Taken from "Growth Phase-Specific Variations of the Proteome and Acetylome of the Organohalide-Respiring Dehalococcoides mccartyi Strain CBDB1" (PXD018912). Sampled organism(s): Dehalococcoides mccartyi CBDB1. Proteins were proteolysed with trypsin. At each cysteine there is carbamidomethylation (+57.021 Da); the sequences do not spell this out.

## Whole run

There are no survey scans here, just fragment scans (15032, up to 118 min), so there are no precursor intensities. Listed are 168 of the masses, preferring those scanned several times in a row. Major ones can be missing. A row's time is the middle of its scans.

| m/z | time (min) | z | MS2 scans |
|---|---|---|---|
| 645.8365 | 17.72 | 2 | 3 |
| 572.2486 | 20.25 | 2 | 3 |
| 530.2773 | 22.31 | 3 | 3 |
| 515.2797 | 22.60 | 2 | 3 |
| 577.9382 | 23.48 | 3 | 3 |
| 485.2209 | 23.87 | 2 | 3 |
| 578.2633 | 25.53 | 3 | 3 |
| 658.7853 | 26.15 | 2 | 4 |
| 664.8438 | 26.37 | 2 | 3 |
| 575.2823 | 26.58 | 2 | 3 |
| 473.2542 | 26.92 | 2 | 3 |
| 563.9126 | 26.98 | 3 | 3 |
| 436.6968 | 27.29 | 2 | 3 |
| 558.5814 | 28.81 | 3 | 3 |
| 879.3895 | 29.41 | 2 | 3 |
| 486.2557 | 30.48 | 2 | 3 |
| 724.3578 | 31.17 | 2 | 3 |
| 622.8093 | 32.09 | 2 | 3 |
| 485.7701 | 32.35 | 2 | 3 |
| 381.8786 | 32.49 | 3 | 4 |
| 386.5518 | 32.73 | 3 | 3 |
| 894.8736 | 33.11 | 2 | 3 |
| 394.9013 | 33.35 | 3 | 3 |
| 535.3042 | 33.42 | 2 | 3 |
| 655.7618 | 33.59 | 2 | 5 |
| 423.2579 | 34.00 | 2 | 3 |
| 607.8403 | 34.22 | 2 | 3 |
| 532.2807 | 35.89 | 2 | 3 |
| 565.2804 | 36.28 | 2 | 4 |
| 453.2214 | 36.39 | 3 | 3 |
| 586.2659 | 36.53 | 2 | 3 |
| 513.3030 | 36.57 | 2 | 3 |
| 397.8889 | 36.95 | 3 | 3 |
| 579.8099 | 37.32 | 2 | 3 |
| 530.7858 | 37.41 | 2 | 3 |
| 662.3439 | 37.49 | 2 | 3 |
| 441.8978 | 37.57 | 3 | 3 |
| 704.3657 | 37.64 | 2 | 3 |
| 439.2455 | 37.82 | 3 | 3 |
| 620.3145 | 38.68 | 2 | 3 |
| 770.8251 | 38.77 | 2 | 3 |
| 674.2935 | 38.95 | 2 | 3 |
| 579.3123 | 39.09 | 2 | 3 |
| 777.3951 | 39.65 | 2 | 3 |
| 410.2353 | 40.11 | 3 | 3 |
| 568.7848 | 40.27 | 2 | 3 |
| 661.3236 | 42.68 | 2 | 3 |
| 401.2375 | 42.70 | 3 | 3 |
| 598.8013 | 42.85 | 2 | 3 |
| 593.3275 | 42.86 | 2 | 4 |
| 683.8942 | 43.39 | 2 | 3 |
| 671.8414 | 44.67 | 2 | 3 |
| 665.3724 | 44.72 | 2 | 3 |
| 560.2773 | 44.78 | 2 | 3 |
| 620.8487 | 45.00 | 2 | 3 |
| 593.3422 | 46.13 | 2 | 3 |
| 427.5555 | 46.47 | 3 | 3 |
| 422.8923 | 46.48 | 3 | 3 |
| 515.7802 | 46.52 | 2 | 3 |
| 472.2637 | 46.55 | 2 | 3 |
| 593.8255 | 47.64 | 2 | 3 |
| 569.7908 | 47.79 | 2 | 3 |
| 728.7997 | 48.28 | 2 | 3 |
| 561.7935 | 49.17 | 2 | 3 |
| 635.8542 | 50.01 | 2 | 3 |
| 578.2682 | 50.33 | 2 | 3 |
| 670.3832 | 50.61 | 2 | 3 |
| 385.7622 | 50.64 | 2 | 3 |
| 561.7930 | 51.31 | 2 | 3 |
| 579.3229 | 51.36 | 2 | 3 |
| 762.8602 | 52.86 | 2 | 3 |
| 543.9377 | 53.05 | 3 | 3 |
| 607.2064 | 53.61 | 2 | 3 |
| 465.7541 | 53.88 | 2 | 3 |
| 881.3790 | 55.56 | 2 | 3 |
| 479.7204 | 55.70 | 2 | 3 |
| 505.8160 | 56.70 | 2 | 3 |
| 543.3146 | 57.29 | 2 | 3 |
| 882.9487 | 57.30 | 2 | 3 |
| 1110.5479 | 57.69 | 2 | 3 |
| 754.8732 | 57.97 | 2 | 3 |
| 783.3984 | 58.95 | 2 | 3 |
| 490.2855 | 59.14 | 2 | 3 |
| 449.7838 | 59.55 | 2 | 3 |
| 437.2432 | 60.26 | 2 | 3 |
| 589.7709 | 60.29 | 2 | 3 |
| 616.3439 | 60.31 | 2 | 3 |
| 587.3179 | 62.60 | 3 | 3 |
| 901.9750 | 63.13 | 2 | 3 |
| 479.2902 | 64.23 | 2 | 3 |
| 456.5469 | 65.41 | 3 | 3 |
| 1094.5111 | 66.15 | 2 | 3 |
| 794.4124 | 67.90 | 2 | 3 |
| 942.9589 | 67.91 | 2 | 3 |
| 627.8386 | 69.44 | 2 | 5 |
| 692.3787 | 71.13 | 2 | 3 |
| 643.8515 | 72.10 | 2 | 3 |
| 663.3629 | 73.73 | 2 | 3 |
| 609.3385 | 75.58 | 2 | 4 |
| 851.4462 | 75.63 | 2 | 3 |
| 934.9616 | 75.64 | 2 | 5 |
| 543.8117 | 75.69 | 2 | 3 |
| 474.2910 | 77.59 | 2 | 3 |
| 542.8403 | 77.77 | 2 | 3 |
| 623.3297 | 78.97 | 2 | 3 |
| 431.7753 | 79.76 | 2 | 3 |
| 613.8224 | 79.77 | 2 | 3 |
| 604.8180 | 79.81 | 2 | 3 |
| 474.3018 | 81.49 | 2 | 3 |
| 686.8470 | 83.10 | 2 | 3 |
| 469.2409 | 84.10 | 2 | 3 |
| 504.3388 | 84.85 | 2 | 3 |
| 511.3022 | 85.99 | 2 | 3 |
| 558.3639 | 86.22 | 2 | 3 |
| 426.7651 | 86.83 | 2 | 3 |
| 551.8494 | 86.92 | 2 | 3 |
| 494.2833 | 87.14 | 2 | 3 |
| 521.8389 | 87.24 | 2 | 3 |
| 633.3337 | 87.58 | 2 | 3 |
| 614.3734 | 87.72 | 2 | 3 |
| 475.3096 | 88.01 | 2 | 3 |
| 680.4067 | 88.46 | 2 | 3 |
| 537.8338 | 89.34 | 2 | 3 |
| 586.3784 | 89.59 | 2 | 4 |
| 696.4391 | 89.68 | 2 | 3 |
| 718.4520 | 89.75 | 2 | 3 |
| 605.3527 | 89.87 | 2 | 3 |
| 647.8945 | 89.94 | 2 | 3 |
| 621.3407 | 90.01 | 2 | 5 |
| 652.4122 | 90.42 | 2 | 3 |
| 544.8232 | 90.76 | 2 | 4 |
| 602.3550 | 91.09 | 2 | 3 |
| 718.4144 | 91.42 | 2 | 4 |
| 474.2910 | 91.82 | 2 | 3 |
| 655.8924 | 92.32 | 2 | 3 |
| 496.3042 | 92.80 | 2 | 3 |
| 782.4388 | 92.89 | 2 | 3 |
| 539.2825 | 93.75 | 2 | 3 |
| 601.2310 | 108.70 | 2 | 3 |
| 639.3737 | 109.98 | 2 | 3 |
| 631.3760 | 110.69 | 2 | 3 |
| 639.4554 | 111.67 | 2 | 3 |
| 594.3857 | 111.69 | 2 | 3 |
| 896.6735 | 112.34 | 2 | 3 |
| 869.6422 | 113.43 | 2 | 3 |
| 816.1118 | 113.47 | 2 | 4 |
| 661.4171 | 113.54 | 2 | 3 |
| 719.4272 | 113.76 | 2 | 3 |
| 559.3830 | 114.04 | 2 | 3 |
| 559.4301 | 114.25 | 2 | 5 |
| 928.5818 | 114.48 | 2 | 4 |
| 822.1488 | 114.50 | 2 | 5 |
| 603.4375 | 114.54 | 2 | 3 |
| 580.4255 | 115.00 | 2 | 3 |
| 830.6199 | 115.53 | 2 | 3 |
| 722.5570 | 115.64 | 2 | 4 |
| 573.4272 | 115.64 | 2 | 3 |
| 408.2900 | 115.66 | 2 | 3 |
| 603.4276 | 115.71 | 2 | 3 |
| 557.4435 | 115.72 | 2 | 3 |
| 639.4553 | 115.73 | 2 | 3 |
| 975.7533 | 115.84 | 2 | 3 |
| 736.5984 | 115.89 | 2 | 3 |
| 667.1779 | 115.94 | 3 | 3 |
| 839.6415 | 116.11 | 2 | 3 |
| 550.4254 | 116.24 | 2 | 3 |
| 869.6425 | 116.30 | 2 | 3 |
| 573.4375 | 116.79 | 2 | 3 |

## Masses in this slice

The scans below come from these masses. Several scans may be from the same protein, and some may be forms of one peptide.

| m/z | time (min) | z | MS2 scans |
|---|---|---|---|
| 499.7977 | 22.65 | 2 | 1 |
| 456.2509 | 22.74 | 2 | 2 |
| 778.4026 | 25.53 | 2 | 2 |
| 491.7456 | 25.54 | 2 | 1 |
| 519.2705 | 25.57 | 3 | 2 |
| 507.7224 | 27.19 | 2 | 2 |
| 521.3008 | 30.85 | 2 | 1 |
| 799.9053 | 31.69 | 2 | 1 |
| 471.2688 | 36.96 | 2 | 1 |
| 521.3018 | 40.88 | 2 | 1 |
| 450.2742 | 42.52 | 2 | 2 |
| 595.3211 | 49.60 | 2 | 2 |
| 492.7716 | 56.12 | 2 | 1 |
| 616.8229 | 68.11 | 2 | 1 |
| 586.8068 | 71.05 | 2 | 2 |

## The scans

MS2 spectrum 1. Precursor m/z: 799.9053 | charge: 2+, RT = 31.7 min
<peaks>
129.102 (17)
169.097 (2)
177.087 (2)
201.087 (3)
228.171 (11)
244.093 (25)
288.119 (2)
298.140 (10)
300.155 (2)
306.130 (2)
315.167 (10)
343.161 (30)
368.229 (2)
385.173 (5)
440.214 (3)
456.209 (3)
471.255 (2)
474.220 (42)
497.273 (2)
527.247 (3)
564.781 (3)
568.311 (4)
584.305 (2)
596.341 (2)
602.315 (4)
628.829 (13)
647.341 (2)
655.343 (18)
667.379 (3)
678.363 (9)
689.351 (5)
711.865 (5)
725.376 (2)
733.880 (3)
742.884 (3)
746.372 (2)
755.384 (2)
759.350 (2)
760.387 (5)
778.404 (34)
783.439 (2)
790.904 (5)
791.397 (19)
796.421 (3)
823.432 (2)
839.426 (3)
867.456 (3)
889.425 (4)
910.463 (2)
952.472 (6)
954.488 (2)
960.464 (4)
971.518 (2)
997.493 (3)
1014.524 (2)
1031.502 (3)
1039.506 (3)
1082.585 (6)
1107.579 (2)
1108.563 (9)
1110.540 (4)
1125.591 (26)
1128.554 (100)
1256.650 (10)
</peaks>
Best hit: (+43.01)-AEVKPAAEASKPAESA - high, 85%
Protein: Small ribosomal subunit protein bS18 (rpsR, Q3ZY14)
Peak labels: internal PA 169.097, y2 177.087, internal AE 201.087, internal VK 228.171, b2 244.093, y3-H2O 288.119, internal PAE 298.140, y3 306.130, a3 315.167, b3 343.161, internal KPAA 368.229, internal PAES 385.173, internal PAAEA 440.214, y5-H2O 456.209, b4 471.255, y5 474.220, internal PAAEAS 527.247, y12²⁺ 564.781, b5 568.311, y6-H2O 584.305, y6 602.315, y13²⁺ 628.829, b13²⁺ 647.341, y14²⁺ 678.363, y7 689.351, b14²⁺ 711.865, y15-H2O²⁺ 733.880, y15²⁺ 742.884, b15-H2O²⁺ 746.372, b15²⁺ 755.384, y8 760.387, parent-H2O²⁺ 790.904, parent-NH3²⁺ 791.397, b8 839.426, y9 889.425, b9 910.463, y10 960.464, b10 997.493, y11 1031.502, b11-H2O 1107.579, b11-NH3 1108.563, y12-H2O 1110.540, b11 1125.591, y12 1128.554, y13 1256.650

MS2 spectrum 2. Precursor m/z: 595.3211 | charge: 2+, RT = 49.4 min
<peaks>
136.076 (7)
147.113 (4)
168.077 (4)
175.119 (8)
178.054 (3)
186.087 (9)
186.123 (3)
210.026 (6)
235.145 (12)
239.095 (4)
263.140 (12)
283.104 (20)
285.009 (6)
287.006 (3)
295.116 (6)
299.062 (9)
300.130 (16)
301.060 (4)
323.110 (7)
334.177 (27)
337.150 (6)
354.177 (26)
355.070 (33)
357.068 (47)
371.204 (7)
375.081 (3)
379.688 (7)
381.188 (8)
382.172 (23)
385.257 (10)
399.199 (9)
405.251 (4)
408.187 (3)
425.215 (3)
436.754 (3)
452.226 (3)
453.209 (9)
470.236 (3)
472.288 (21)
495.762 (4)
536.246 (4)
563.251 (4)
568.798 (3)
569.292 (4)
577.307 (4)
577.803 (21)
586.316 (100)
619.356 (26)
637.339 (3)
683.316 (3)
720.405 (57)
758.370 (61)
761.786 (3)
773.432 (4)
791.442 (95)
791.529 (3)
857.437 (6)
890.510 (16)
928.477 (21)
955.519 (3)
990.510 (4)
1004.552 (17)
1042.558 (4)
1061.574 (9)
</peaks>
Best hit: QGNVATFSPIR - very high, 99%
Protein: Small ribosomal subunit protein bS18 (rpsR, Q3ZY14)
Peak labels: b2-H2O 168.077, y1 175.119, b2 186.087, b3-NH3 283.104, b3 300.130, a4 371.204, b4-H2O 381.188, b4-NH3 382.172, y3 385.257, b4 399.199, y8-H2O²⁺ 436.754, b5-H2O 452.226, b5-NH3 453.209, b5 470.236, y4 472.288, parent-H2O²⁺ 586.316, y5 619.356, y6 720.405, y7-H2O 773.432, y7 791.442, y8 890.510, y9 1004.552, y10 1061.574
Apparently also in the isolation window: VYAVPEEIDR/2 at m/z 595.81, with b2 263.140, b3 334.177, y6 758.370, y7 857.437, y8 928.477

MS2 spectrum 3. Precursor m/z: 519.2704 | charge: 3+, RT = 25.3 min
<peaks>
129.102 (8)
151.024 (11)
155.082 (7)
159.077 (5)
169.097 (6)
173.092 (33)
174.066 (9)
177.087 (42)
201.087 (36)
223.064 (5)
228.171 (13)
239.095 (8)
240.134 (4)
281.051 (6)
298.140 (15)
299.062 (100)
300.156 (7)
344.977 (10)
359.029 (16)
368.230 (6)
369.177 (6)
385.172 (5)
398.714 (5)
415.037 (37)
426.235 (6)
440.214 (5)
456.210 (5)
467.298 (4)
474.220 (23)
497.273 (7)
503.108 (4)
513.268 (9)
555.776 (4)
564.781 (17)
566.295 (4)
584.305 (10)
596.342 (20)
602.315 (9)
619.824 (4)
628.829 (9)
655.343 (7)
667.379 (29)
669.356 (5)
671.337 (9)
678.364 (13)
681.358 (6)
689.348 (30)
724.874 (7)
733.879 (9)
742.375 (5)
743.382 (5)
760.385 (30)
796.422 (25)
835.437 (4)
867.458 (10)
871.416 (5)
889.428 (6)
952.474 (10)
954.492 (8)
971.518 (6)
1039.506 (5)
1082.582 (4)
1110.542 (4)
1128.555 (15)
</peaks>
Compared with scan 1, the neutral mass is about 43.01 Da lighter. The peaks in common include that scan's y6, y7, y8, y9, y12, y12²⁺, y13²⁺ and y14²⁺. Moved by the same mass: that scan's b2 to 201.087, b3 to 300.156, b8 to 796.422, b9 to 867.458, b10 to 954.492.
Best hit: AEVKPAAEASKPAESA - very high, 99%
Protein: Small ribosomal subunit protein bS18 (rpsR, Q3ZY14)
Peak labels: y2-H2O 159.077, internal PA 169.097, a2 173.092, y2 177.087, b2 201.087, internal VK 228.171, internal PAA 240.134, internal PAE 298.140, b3 300.156, internal KPAA 368.230, internal PAAE 369.177, internal PAES 385.172, b8²⁺ 398.714, internal KPAE 426.235, internal PAAEA 440.214, y5-H2O 456.210, y5 474.220, parent-H2O³⁺ 513.268, y12-H2O²⁺ 555.776, y12²⁺ 564.781, y6-H2O 584.305, b6 596.342, y6 602.315, y13-H2O²⁺ 619.824, y13²⁺ 628.829, b7 667.379, y14-H2O²⁺ 669.356, y7-H2O 671.337, y14²⁺ 678.364, b14-H2O²⁺ 681.358, y7 689.348, b15-H2O²⁺ 724.874, b15²⁺ 733.879, y8-H2O 742.375, y8 760.385, b8 796.422, b9 867.458, y9-H2O 871.416, y9 889.428, b10 954.492, b11 1082.582, y12-H2O 1110.542, y12 1128.555

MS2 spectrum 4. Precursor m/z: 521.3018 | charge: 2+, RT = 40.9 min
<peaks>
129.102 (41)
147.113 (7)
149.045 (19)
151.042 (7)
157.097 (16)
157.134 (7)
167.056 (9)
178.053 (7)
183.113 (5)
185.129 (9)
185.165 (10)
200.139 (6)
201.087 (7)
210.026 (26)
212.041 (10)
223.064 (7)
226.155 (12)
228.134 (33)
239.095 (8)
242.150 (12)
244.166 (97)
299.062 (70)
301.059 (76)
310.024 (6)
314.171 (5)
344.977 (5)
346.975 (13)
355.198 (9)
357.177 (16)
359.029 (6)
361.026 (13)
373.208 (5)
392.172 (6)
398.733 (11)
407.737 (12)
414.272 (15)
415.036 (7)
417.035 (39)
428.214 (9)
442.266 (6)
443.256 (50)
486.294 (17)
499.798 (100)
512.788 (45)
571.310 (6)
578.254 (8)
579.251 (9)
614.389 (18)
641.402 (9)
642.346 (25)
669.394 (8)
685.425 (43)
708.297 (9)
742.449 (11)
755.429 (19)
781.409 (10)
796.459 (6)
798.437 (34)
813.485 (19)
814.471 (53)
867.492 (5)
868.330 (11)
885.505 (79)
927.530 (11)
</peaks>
Best hit: (+43.01)-IAEAKIEPK - high, 85%
Protein: Small ribosomal subunit protein bS18 (rpsR, Q3ZY14)
Peak labels: a1 129.102, y1 147.113, b1 157.097, a2 200.139, internal AE 201.087, y2-H2O 226.155, b2 228.134, y2 244.166, y3-H2O 355.198, b3 357.177, y3 373.208, y7-H2O²⁺ 398.733, y7²⁺ 407.737, b4 428.214, internal EAKI 442.266, y8²⁺ 443.256, y4 486.294, parent-NH3²⁺ 512.788, y5 614.389, a6 641.402, b6 669.394, y6 685.425, b7-NH3 781.409, y7-H2O 796.459, b7 798.437, y7 814.471, y8-H2O 867.492, y8 885.505

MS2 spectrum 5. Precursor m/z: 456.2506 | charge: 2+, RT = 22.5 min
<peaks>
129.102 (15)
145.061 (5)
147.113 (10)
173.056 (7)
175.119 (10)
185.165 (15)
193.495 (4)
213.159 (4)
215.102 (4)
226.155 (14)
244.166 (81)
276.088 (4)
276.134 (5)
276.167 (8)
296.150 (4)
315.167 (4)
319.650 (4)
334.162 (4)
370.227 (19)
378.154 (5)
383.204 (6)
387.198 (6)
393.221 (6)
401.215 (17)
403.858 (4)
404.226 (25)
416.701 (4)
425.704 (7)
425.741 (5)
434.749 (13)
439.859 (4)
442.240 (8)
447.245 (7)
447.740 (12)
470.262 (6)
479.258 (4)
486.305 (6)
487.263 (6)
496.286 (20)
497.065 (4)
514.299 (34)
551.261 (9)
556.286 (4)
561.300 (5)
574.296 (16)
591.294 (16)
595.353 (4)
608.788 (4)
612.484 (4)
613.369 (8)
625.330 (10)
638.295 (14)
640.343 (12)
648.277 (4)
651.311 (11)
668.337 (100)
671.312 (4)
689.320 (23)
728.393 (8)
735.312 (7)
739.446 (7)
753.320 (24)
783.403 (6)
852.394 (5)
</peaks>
Best hit: (+43.01)-ELRPEPK - high, 85%
Protein: Small ribosomal subunit protein bS18 (rpsR, Q3ZY14)
Peak labels: y1-H2O 129.102, a1 145.061, y1 147.113, b1 173.056, y2-H2O 226.155, y2 244.166, y6²⁺ 370.227, internal RPE 383.204, b3 442.240, parent-H2O²⁺ 447.245, parent-NH3²⁺ 447.740, y4 470.262, internal LRPE 496.286, a5 640.343, b5-NH3 651.311, b5 668.337, y6 739.446

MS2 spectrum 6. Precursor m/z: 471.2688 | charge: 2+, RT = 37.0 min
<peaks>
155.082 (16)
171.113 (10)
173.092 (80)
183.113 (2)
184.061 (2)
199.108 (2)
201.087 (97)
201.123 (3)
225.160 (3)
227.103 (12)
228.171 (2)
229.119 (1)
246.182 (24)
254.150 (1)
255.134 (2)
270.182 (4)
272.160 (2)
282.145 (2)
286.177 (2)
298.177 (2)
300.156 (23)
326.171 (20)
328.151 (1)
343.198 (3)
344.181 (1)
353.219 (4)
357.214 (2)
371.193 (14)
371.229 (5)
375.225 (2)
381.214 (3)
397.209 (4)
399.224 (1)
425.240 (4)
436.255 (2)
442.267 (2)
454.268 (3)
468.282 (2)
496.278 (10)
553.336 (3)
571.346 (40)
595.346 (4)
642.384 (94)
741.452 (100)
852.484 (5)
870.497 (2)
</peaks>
Best hit: AEVAVPEVK - very high, 99%
Protein: Small ribosomal subunit protein bS18 (rpsR, Q3ZY14)
Peak labels: internal VA 171.113, a2 173.092, internal PE-CO 199.108, b2 201.087, internal EV-CO 201.123, internal PE 227.103, y2-H2O 228.171, internal EV 229.119, y2 246.182, internal VAV 270.182, a3 272.160, b3-H2O 282.145, y5²⁺ 286.177, b3 300.156, internal VPE 326.171, a4 343.198, y3-H2O 357.214, b4 371.193, y7²⁺ 371.229, y3 375.225, internal AVPE 397.209, internal EVAV 399.224, internal VPEV 425.240, y4-H2O 454.268, y5-H2O 553.336, y5 571.346, y6 642.384, y7 741.452, y8-H2O 852.484, y8 870.497

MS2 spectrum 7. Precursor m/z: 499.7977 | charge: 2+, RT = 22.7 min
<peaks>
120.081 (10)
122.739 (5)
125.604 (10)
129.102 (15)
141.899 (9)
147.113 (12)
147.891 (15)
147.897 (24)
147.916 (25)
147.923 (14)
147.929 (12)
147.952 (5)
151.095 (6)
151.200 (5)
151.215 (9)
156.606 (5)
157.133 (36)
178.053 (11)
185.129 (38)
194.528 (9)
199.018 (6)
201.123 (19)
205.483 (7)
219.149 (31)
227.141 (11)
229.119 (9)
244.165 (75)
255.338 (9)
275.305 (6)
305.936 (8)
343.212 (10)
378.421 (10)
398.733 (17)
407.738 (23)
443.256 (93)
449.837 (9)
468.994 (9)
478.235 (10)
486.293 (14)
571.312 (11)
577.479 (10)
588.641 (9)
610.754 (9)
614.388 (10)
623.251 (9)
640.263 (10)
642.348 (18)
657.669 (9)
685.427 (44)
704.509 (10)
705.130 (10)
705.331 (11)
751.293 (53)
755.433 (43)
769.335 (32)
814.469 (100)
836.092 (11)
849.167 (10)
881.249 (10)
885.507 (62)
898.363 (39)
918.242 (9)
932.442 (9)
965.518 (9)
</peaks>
Relative to scan 4, the neutral mass is about 43.01 Da lighter. Shared peaks include that scan's y2, y4, y5, y6, y7, y7²⁺, y8 and y8²⁺. Shifted by that mass: scan 4's b2 to 185.129, b7 to 755.433.
Best hit: IAEAKIEPK - very high, 98%
Protein: Small ribosomal subunit protein bS18 (rpsR, Q3ZY14)
Peak labels: y1-H2O 129.102, y1 147.113, a2 157.133, b2 185.129, y2-NH3 227.141, y2 244.165, y6²⁺ 343.212, y7-H2O²⁺ 398.733, y7²⁺ 407.738, y8²⁺ 443.256, y4 486.293, y5 614.388, y6 685.427, b7 755.433, y7 814.469, y8 885.507

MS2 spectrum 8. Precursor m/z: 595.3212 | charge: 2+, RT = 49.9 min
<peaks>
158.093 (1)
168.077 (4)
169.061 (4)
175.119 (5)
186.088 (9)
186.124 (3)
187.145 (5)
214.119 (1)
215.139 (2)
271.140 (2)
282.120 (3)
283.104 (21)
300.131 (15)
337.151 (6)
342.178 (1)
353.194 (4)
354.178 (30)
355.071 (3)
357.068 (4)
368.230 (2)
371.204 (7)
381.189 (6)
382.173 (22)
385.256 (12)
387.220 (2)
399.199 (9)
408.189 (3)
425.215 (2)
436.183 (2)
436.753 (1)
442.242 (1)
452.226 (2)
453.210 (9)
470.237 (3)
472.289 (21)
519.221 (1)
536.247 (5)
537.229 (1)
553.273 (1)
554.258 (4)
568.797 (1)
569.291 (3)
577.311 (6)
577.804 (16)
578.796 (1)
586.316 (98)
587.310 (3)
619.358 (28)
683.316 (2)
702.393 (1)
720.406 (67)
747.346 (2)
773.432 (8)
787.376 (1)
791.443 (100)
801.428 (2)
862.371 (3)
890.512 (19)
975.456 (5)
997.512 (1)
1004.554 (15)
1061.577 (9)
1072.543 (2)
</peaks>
The same precursor as scan 2. The peaks in common include that scan's y3, y4, y5, y6, y7, y8, y9 and y10.
Best hit: QGNVATFSPIR - very high, 99%
Protein: Small ribosomal subunit protein bS18 (rpsR, Q3ZY14)
Peak labels: a2 158.093, b2-H2O 168.077, b2-NH3 169.061, y1 175.119, b2 186.088, internal NV-CO 186.124, internal NV 214.119, internal GNV 271.140, b3-H2O 282.120, b3-NH3 283.104, b3 300.131, internal GNVA 342.178, y3-NH3 368.230, a4 371.204, b4-H2O 381.189, b4-NH3 382.173, y3 385.256, y7-H2O²⁺ 387.220, b4 399.199, y8-H2O²⁺ 436.753, a5 442.242, b5-H2O 452.226, b5-NH3 453.210, b5 470.237, y4 472.289, b6-H2O 553.273, b6-NH3 554.258, parent-H2O²⁺ 586.316, y5 619.358, y6-H2O 702.393, y6 720.406, y7-H2O 773.432, b8-H2O 787.376, y7 791.443, y8 890.512, b10-H2O 997.512, y9 1004.554, y10 1061.577

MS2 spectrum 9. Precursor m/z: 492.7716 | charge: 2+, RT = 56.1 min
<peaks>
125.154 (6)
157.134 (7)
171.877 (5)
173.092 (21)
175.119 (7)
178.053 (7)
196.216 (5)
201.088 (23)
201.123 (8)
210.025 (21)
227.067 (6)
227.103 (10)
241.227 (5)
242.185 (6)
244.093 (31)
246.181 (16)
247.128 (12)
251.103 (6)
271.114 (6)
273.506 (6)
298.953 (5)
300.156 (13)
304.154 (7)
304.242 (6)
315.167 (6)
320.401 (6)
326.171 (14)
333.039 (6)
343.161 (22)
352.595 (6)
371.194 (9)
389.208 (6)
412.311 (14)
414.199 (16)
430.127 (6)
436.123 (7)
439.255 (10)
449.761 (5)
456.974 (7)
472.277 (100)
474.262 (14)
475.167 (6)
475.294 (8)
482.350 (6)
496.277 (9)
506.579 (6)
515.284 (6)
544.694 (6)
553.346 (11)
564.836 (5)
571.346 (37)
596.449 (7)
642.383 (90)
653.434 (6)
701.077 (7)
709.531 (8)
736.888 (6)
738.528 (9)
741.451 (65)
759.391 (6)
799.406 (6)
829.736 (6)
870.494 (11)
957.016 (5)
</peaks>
Compared with scan 6, the neutral mass is about 43.01 Da heavier. Recurring here: that scan's y2, y5, y6, y7 and y8. Moved by the same mass: scan 6's b2 to 244.093, b3 to 343.161, b4 to 414.199.
Best hit: (+43.01)-AEVAVPEVK - high, 85%
Protein: Small ribosomal subunit protein bS18 (rpsR, Q3ZY14)
Peak labels: internal PE 227.103, b2 244.093, y2 246.181, internal EVA 300.156, a3 315.167, internal VPE 326.171, b3 343.161, b4 414.199, y4 472.277, y5 571.346, y6 642.383, y7 741.451, y8 870.494

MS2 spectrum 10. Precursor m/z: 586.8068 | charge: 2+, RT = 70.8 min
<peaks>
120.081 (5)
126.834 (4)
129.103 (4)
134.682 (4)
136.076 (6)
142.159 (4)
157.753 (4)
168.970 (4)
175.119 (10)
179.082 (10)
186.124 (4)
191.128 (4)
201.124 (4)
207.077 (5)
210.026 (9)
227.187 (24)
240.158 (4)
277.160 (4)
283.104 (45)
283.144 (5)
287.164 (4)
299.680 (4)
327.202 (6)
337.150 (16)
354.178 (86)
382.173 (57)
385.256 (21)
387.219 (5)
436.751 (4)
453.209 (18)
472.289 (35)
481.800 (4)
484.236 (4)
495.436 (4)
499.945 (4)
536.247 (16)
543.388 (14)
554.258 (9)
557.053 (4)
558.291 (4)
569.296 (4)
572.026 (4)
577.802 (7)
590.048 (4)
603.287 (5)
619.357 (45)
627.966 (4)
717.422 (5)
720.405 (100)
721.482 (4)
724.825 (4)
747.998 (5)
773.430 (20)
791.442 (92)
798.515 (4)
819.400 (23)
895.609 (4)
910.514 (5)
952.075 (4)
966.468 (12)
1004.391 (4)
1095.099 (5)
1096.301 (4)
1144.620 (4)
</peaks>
Against scan 2, this peptide measures about 17.03 Da lighter. The peaks in common include scan 2's y1, y3, y4, y5, y6 and y7. Moved by the same mass: scan 2's b3 to 283.104, b4 to 382.173, b5 to 453.209.
Best hit: (-17.03)-QGNVATFSPIR - very high, 99%
Protein: Small ribosomal subunit protein bS18 (rpsR, Q3ZY14)
Peak labels: imm(F) 120.081, y1 175.119, b3 283.104, a4 354.178, b4 382.173, y3 385.256, y7-H2O²⁺ 387.219, y8-H2O²⁺ 436.751, b5 453.209, y4 472.289, b6-H2O 536.247, b6 554.258, parent-H2O²⁺ 577.802, y5 619.357, y6 720.405, y7-H2O 773.430, y7 791.442

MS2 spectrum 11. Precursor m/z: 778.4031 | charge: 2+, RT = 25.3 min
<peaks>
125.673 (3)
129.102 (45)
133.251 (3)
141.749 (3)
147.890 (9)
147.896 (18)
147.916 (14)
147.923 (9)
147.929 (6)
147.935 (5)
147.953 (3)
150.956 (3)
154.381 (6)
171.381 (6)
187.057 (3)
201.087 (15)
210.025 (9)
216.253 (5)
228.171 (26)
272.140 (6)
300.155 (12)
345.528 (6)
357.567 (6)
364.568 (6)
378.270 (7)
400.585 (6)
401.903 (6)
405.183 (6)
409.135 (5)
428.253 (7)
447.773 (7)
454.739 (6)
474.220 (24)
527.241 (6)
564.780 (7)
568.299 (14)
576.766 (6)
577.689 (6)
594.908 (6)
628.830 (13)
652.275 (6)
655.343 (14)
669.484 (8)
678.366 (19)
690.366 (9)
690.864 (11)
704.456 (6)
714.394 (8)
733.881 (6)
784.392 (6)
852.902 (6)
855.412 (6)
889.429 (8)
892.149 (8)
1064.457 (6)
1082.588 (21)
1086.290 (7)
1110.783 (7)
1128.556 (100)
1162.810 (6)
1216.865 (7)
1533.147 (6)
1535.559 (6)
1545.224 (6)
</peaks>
The same neutral mass as scan 3, at another charge and at about the same time. Shared peaks include scan 3's b11, b15²⁺, y5, y9, y12, y12²⁺, y13²⁺ and y14²⁺.
Best hit: AEVKPAAEASKPAESA - high, 90%
Protein: Small ribosomal subunit protein bS18 (rpsR, Q3ZY14)
Peak labels: b2 201.087, b3 300.155, b4 428.253, y5 474.220, y12²⁺ 564.780, y13²⁺ 628.830, y14²⁺ 678.366, b14²⁺ 690.366, b14²⁺ iso1 690.864, b15²⁺ 733.881, y9 889.429, b11 1082.588, y12 1128.556

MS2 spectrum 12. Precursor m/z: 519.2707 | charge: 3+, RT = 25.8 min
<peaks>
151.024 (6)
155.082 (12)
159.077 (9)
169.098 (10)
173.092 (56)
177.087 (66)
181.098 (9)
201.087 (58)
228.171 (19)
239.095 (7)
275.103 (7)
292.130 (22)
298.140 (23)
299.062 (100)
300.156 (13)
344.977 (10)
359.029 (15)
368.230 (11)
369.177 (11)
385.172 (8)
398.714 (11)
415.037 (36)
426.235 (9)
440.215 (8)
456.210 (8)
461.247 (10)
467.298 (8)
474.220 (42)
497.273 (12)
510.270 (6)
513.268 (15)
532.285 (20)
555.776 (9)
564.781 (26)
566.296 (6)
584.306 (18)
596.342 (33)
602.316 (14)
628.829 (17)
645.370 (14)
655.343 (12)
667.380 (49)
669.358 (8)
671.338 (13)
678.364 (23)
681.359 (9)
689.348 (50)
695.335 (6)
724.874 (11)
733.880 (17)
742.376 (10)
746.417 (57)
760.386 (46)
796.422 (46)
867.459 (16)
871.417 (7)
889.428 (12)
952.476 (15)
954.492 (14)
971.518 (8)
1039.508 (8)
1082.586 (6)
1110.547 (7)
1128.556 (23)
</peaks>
The same precursor as scan 3. The peaks in common include scan 3's y6, y7, y8, y9, y12, y12²⁺, y13²⁺ and y14²⁺.
Best hit: AEVKPAAEASKPAESA - very high, 99%
Protein: Small ribosomal subunit protein bS18 (rpsR, Q3ZY14)
Peak labels: y2-H2O 159.077, internal PA 169.098, a2 173.092, y2 177.087, b2 201.087, internal VK 228.171, internal PAE 298.140, b3 300.156, internal KPAA 368.230, internal PAAE 369.177, internal PAES 385.172, b8²⁺ 398.714, internal KPAE 426.235, internal PAAEA 440.215, y5-H2O 456.210, y5 474.220, parent-H2O³⁺ 513.268, y12-H2O²⁺ 555.776, y12²⁺ 564.781, y6-H2O 584.306, b6 596.342, y6 602.316, y13²⁺ 628.829, b7 667.380, y14-H2O²⁺ 669.358, y7-H2O 671.338, y14²⁺ 678.364, b14-H2O²⁺ 681.359, y7 689.348, b15-H2O²⁺ 724.874, b15²⁺ 733.880, y8-H2O 742.376, y8 760.386, b8 796.422, b9 867.459, y9-H2O 871.417, y9 889.428, b10 954.492, b11 1082.586, y12-H2O 1110.547, y12 1128.556

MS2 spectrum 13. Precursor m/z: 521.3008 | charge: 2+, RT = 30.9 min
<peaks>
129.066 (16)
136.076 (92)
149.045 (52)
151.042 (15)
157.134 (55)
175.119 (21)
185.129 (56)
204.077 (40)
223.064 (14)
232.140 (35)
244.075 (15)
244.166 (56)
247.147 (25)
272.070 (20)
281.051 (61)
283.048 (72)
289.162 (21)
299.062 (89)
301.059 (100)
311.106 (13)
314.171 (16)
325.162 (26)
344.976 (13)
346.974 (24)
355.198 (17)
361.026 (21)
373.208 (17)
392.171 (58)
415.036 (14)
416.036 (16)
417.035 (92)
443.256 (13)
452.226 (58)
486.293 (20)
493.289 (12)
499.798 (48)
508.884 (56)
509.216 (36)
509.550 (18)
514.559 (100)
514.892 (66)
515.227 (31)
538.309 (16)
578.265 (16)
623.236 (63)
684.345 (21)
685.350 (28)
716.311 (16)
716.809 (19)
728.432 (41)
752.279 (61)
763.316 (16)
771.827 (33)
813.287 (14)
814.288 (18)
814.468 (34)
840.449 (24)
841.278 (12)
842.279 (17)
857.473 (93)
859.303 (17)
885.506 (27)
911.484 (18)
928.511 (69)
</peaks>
The same precursor as scan 4, but 10 min earlier. A modification may sit on another residue here, which would move the fragments between the two sites. The peaks in common include scan 4's y2, y3 and y4.
Best hit: IAEAK(+43.01)IEPK - high, 90%
Protein: Small ribosomal subunit protein bS18 (rpsR, Q3ZY14)
Peak labels: a2 157.134, b2 185.129, y2 244.166, b3 314.171, y3-H2O 355.198, y3 373.208, y4 486.293, y6 728.432, y7-NH3 840.449, y7 857.473, y8-NH3 911.484, y8 928.511

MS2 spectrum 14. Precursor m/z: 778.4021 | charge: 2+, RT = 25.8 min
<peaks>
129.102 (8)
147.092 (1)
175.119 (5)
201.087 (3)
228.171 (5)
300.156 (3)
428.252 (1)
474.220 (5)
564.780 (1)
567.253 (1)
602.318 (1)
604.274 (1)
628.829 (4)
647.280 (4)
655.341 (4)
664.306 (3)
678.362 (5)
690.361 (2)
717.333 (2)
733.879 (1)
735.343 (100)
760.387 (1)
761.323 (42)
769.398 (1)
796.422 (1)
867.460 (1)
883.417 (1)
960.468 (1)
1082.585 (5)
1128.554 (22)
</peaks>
The same neutral mass as scan 3, at another charge and at about the same time. The peaks in common include scan 3's b15²⁺, y5, y6, y8, y12, y12²⁺, y13²⁺ and y14²⁺.
Best hit: AEVKPAAEASKPAESA - very high, 99%
Protein: Small ribosomal subunit protein bS18 (rpsR, Q3ZY14)
Peak labels: b2 201.087, b3 300.156, b4 428.252, y5 474.220, y12²⁺ 564.780, y6 602.318, y13²⁺ 628.829, y14²⁺ 678.362, b14²⁺ 690.361, b15²⁺ 733.879, y8 760.387, parent-H2O²⁺ 769.398, b8 796.422, b9 867.460, y10 960.468, b11 1082.585, y12 1128.554

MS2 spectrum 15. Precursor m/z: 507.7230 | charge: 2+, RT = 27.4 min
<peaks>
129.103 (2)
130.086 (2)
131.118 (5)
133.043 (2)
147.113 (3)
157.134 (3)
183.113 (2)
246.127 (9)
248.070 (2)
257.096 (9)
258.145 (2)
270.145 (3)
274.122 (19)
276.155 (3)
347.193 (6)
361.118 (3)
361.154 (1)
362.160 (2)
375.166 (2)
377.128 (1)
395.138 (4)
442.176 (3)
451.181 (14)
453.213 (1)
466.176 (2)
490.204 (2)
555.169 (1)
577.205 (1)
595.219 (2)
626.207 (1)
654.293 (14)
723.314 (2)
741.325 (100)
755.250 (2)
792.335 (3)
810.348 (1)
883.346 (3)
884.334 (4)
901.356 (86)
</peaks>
Best hit: ICSFCAEK - very high, 99%
Protein: Small ribosomal subunit protein bS18 (rpsR, Q3ZY14)
Peak labels: y1-H2O 129.103, y1-NH3 130.086, imm(C(cam)) 133.043, y1 147.113, a2 246.127, internal CS 248.070, y2-H2O 258.145, b2 274.122, y2 276.155, y3 347.193, internal CAE 361.118, b3 361.154, y6-H2O²⁺ 362.160, internal CSF-H2O 377.128, internal CSF 395.138, y7-H2O²⁺ 442.176, y7²⁺ 451.181, internal SFCA 466.176, internal CSFC 555.169, y5 654.293, y6-H2O 723.314, y6 741.325, y7-H2O 883.346, y7-NH3 884.334, y7 901.356

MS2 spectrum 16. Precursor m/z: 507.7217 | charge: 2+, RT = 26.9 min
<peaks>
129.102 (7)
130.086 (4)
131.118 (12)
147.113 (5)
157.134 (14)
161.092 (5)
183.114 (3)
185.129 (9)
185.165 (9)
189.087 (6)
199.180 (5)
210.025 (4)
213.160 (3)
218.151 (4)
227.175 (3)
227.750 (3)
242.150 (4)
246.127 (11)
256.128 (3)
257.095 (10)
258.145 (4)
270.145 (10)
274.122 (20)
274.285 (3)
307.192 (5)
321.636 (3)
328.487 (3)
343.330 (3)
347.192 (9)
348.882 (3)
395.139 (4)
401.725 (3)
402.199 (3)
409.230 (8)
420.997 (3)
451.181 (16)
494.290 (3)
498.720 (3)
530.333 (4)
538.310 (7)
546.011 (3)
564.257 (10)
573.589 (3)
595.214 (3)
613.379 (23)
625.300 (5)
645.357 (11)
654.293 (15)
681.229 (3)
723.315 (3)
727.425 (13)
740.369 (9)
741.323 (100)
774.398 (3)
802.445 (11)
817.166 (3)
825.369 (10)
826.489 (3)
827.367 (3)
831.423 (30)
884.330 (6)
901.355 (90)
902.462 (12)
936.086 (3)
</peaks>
The same precursor as scan 15. Recurring here: scan 15's b2, y1, y3, y5, y6, y7 and y7²⁺.
Best hit: ICSFCAEK - very high, 99%
Protein: Small ribosomal subunit protein bS18 (rpsR, Q3ZY14)
Peak labels: y1-H2O 129.102, y1-NH3 130.086, y1 147.113, a2 246.127, y2-H2O 258.145, b2 274.122, y3 347.192, internal CSF 395.139, y7²⁺ 451.181, parent-H2O²⁺ 498.720, y5 654.293, y6-H2O 723.315, y6 741.323, y7-NH3 884.330, y7 901.355

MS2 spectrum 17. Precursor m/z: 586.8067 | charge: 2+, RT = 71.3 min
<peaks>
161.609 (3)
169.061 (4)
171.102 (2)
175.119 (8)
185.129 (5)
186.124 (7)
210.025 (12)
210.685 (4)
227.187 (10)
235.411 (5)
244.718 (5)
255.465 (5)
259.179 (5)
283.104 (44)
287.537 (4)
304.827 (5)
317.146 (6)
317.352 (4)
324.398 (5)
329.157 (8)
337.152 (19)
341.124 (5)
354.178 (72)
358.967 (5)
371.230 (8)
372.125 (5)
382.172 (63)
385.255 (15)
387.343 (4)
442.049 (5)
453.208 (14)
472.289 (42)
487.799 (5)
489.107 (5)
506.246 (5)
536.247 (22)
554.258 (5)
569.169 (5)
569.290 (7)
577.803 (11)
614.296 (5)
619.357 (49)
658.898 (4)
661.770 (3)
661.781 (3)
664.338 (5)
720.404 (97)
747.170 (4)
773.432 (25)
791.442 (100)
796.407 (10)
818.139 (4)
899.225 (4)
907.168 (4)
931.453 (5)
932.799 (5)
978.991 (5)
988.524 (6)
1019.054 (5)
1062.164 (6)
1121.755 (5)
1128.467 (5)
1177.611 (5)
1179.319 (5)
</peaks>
Same precursor as scan 10. Shared peaks include that scan's b5, b6, y1, y3, y4, y5, y6 and y7.
Best hit: (-17.03)-QGNVATFSPIR - very high, 99%
Protein: Small ribosomal subunit protein bS18 (rpsR, Q3ZY14)
Peak labels: b2 169.061, y1 175.119, b3 283.104, a4 354.178, b4 382.172, y3 385.255, b5 453.208, y4 472.289, b6-H2O 536.247, b6 554.258, parent-H2O²⁺ 577.803, y5 619.357, y6 720.404, y7-H2O 773.432, y7 791.442

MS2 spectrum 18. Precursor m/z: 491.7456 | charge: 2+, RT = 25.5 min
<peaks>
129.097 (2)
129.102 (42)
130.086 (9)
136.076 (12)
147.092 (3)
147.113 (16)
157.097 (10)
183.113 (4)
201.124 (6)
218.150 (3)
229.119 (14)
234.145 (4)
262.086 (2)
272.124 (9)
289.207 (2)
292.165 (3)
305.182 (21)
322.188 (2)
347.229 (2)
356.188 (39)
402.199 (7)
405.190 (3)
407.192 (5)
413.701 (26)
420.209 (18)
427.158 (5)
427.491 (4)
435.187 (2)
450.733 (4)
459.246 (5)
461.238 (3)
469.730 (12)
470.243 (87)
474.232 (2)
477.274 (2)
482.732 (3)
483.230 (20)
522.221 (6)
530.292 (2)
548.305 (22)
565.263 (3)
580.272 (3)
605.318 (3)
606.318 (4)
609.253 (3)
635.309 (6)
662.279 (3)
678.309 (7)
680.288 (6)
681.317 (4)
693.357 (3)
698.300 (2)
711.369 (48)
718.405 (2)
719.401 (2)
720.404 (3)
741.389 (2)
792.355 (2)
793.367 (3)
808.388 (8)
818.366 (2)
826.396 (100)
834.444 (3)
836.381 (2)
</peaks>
Best hit: (+43.01)-IDYKDSAK - high, 85%
Protein: Small ribosomal subunit protein bS18 (rpsR, Q3ZY14)
Peak labels: a1 129.102, y1-NH3 130.086, imm(Y) 136.076, y1 147.113, b1 157.097, y2-NH3 201.124, y2 218.150, b2 272.124, internal YK 292.165, y3 305.182, y6²⁺ 356.188, y4-H2O 402.199, y7-NH3²⁺ 405.190, a3 407.192, y7²⁺ 413.701, y4 420.209, b3 435.187, parent-NH3²⁺ 483.230, internal DYKD 522.221, y5-H2O 530.292, y5 548.305, b5 678.309, y6-H2O 693.357, y6 711.369, y7-H2O 808.388, b7-H2O 818.366, y7 826.396, b7 836.381

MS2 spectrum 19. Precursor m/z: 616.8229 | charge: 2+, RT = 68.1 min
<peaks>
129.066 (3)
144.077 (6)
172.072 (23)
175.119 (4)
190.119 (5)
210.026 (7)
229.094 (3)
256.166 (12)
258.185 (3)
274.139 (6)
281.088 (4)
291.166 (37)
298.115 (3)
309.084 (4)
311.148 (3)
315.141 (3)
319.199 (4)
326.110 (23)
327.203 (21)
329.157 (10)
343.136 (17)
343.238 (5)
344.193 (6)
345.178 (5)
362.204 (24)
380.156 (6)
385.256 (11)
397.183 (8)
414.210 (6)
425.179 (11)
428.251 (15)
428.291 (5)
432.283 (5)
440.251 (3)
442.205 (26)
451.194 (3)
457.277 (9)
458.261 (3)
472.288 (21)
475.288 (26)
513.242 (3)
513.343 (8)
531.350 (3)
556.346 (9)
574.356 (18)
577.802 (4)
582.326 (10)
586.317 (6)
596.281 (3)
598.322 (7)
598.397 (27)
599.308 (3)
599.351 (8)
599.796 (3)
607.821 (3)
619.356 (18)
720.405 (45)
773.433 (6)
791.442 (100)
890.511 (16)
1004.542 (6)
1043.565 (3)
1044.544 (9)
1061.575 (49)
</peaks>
Compared with scan 8, this peptide measures about 43.00 Da heavier. Shared peaks include that scan's y1, y3, y4, y5, y6, y7, y8 and y10. Shifted by that mass: scan 8's b2 to 229.094, b3 to 343.136, b4 to 442.205, b5 to 513.242.
Best hit: (+43.01)-QGNVATFSPIR - high, 90%
Protein: Small ribosomal subunit protein bS18 (rpsR, Q3ZY14)
Peak labels: a1 144.077, b1 172.072, y1 175.119, b2 229.094, a3 315.141, b3-NH3 326.110, b3 343.136, y3 385.256, a4 414.210, b4-NH3 425.179, b4 442.205, y4 472.288, b5 513.242, b6-H2O 596.281, parent-H2O²⁺ 607.821, y5 619.356, y6 720.405, y7-H2O 773.433, y7 791.442, y8 890.511, y10-H2O 1043.565, y10-NH3 1044.544, y10 1061.575

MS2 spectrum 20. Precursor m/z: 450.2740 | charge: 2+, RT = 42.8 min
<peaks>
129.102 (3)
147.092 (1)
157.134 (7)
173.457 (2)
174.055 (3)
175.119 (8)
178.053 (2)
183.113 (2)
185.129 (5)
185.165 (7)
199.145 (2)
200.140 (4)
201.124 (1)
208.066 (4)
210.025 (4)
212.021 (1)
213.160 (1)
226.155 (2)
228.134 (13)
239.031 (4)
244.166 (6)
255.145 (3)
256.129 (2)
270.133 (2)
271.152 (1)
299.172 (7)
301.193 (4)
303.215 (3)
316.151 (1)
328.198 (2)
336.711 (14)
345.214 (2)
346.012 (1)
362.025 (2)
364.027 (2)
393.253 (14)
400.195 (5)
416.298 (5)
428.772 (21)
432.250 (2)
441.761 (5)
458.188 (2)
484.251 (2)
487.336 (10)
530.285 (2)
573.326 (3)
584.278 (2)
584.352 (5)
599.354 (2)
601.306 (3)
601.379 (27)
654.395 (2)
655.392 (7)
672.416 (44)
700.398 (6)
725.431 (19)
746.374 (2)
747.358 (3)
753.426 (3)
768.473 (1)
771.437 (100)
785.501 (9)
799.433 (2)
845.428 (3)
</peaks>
Best hit: (+43.01)-ALANAIKR - high, 85%
Protein: Small ribosomal subunit protein bS18 (rpsR, Q3ZY14)
Peak labels: internal LA-CO 157.134, y1 175.119, internal LA 185.129, a2 200.140, b2 228.134, b3 299.172, y5²⁺ 301.193, y2 303.215, y6-NH3²⁺ 328.198, y6²⁺ 336.711, y7²⁺ 393.253, y3 416.298, parent-NH3²⁺ 441.761, b5 484.251, y4 487.336, y5-NH3 584.352, y5 601.379, y6-NH3 655.392, y6 672.416, b7 725.431, y7-NH3 768.473, y7 785.501

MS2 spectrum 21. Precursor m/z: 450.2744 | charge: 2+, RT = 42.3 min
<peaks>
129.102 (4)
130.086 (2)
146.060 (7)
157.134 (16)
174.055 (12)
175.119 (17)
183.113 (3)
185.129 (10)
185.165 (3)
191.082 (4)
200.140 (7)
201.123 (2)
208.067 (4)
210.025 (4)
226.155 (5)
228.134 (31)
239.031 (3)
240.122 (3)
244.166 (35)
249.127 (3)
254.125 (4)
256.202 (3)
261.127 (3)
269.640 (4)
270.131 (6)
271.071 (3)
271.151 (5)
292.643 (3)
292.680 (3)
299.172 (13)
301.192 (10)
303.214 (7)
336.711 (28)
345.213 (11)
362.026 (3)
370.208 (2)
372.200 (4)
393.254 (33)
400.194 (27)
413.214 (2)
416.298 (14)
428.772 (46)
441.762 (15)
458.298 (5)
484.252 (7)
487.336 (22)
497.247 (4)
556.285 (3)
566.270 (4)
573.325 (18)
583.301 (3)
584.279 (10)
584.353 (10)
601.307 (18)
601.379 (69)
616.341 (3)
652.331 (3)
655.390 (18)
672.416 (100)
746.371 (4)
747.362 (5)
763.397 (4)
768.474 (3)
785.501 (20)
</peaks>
The same precursor as scan 20. The peaks in common include scan 20's y3, y4, y5, y5²⁺, y6, y6²⁺, y7 and y7²⁺.
Best hit: (+43.01)-ALANAIKR - high, 90%
Protein: Small ribosomal subunit protein bS18 (rpsR, Q3ZY14)
Peak labels: internal LA-CO 157.134, y1 175.119, internal LA 185.129, a2 200.140, b2 228.134, y5-NH3²⁺ 292.680, b3 299.172, y5²⁺ 301.192, y2 303.214, y6²⁺ 336.711, internal LANA 370.208, y7²⁺ 393.254, b4 413.214, y3 416.298, parent-NH3²⁺ 441.762, b5 484.252, y4 487.336, y5-NH3 584.353, y5 601.379, y6-NH3 655.390, y6 672.416, y7-NH3 768.474, y7 785.501

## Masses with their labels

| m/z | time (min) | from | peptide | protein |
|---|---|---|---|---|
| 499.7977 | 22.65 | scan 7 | IAEAKIEPK | rpsR |
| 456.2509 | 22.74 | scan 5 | (+43.01)-ELRPEPK | rpsR |
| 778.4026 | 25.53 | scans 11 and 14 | AEVKPAAEASKPAESA | rpsR |
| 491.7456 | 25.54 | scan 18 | (+43.01)-IDYKDSAK | rpsR |
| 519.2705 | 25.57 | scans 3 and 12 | AEVKPAAEASKPAESA | rpsR |
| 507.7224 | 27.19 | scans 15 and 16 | ICSFCAEK | rpsR |
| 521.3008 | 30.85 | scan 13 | IAEAK(+43.01)IEPK | rpsR |
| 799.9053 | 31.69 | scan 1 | (+43.01)-AEVKPAAEASKPAESA | rpsR |
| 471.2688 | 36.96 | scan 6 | AEVAVPEVK | rpsR |
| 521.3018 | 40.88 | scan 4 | (+43.01)-IAEAKIEPK | rpsR |
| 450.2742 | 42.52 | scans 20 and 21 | (+43.01)-ALANAIKR | rpsR |
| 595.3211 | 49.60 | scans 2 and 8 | QGNVATFSPIR | rpsR |
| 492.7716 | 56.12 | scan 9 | (+43.01)-AEVAVPEVK | rpsR |
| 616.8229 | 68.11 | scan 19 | (+43.01)-QGNVATFSPIR | rpsR |
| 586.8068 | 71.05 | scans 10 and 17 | (-17.03)-QGNVATFSPIR | rpsR |

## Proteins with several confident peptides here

- Scans 1, 2, 3, 4, 5, 6, 7, 8, 9, 10, 11, 12, 13, 14, 15, 16, 17, 18, 19, 20 and 21: 8 peptides of Small ribosomal subunit protein bS18 (rpsR, Q3ZY14). These scans cover residues 24-31, 35-42, 68-75, 92-118 and 123-147 of its 147 residues.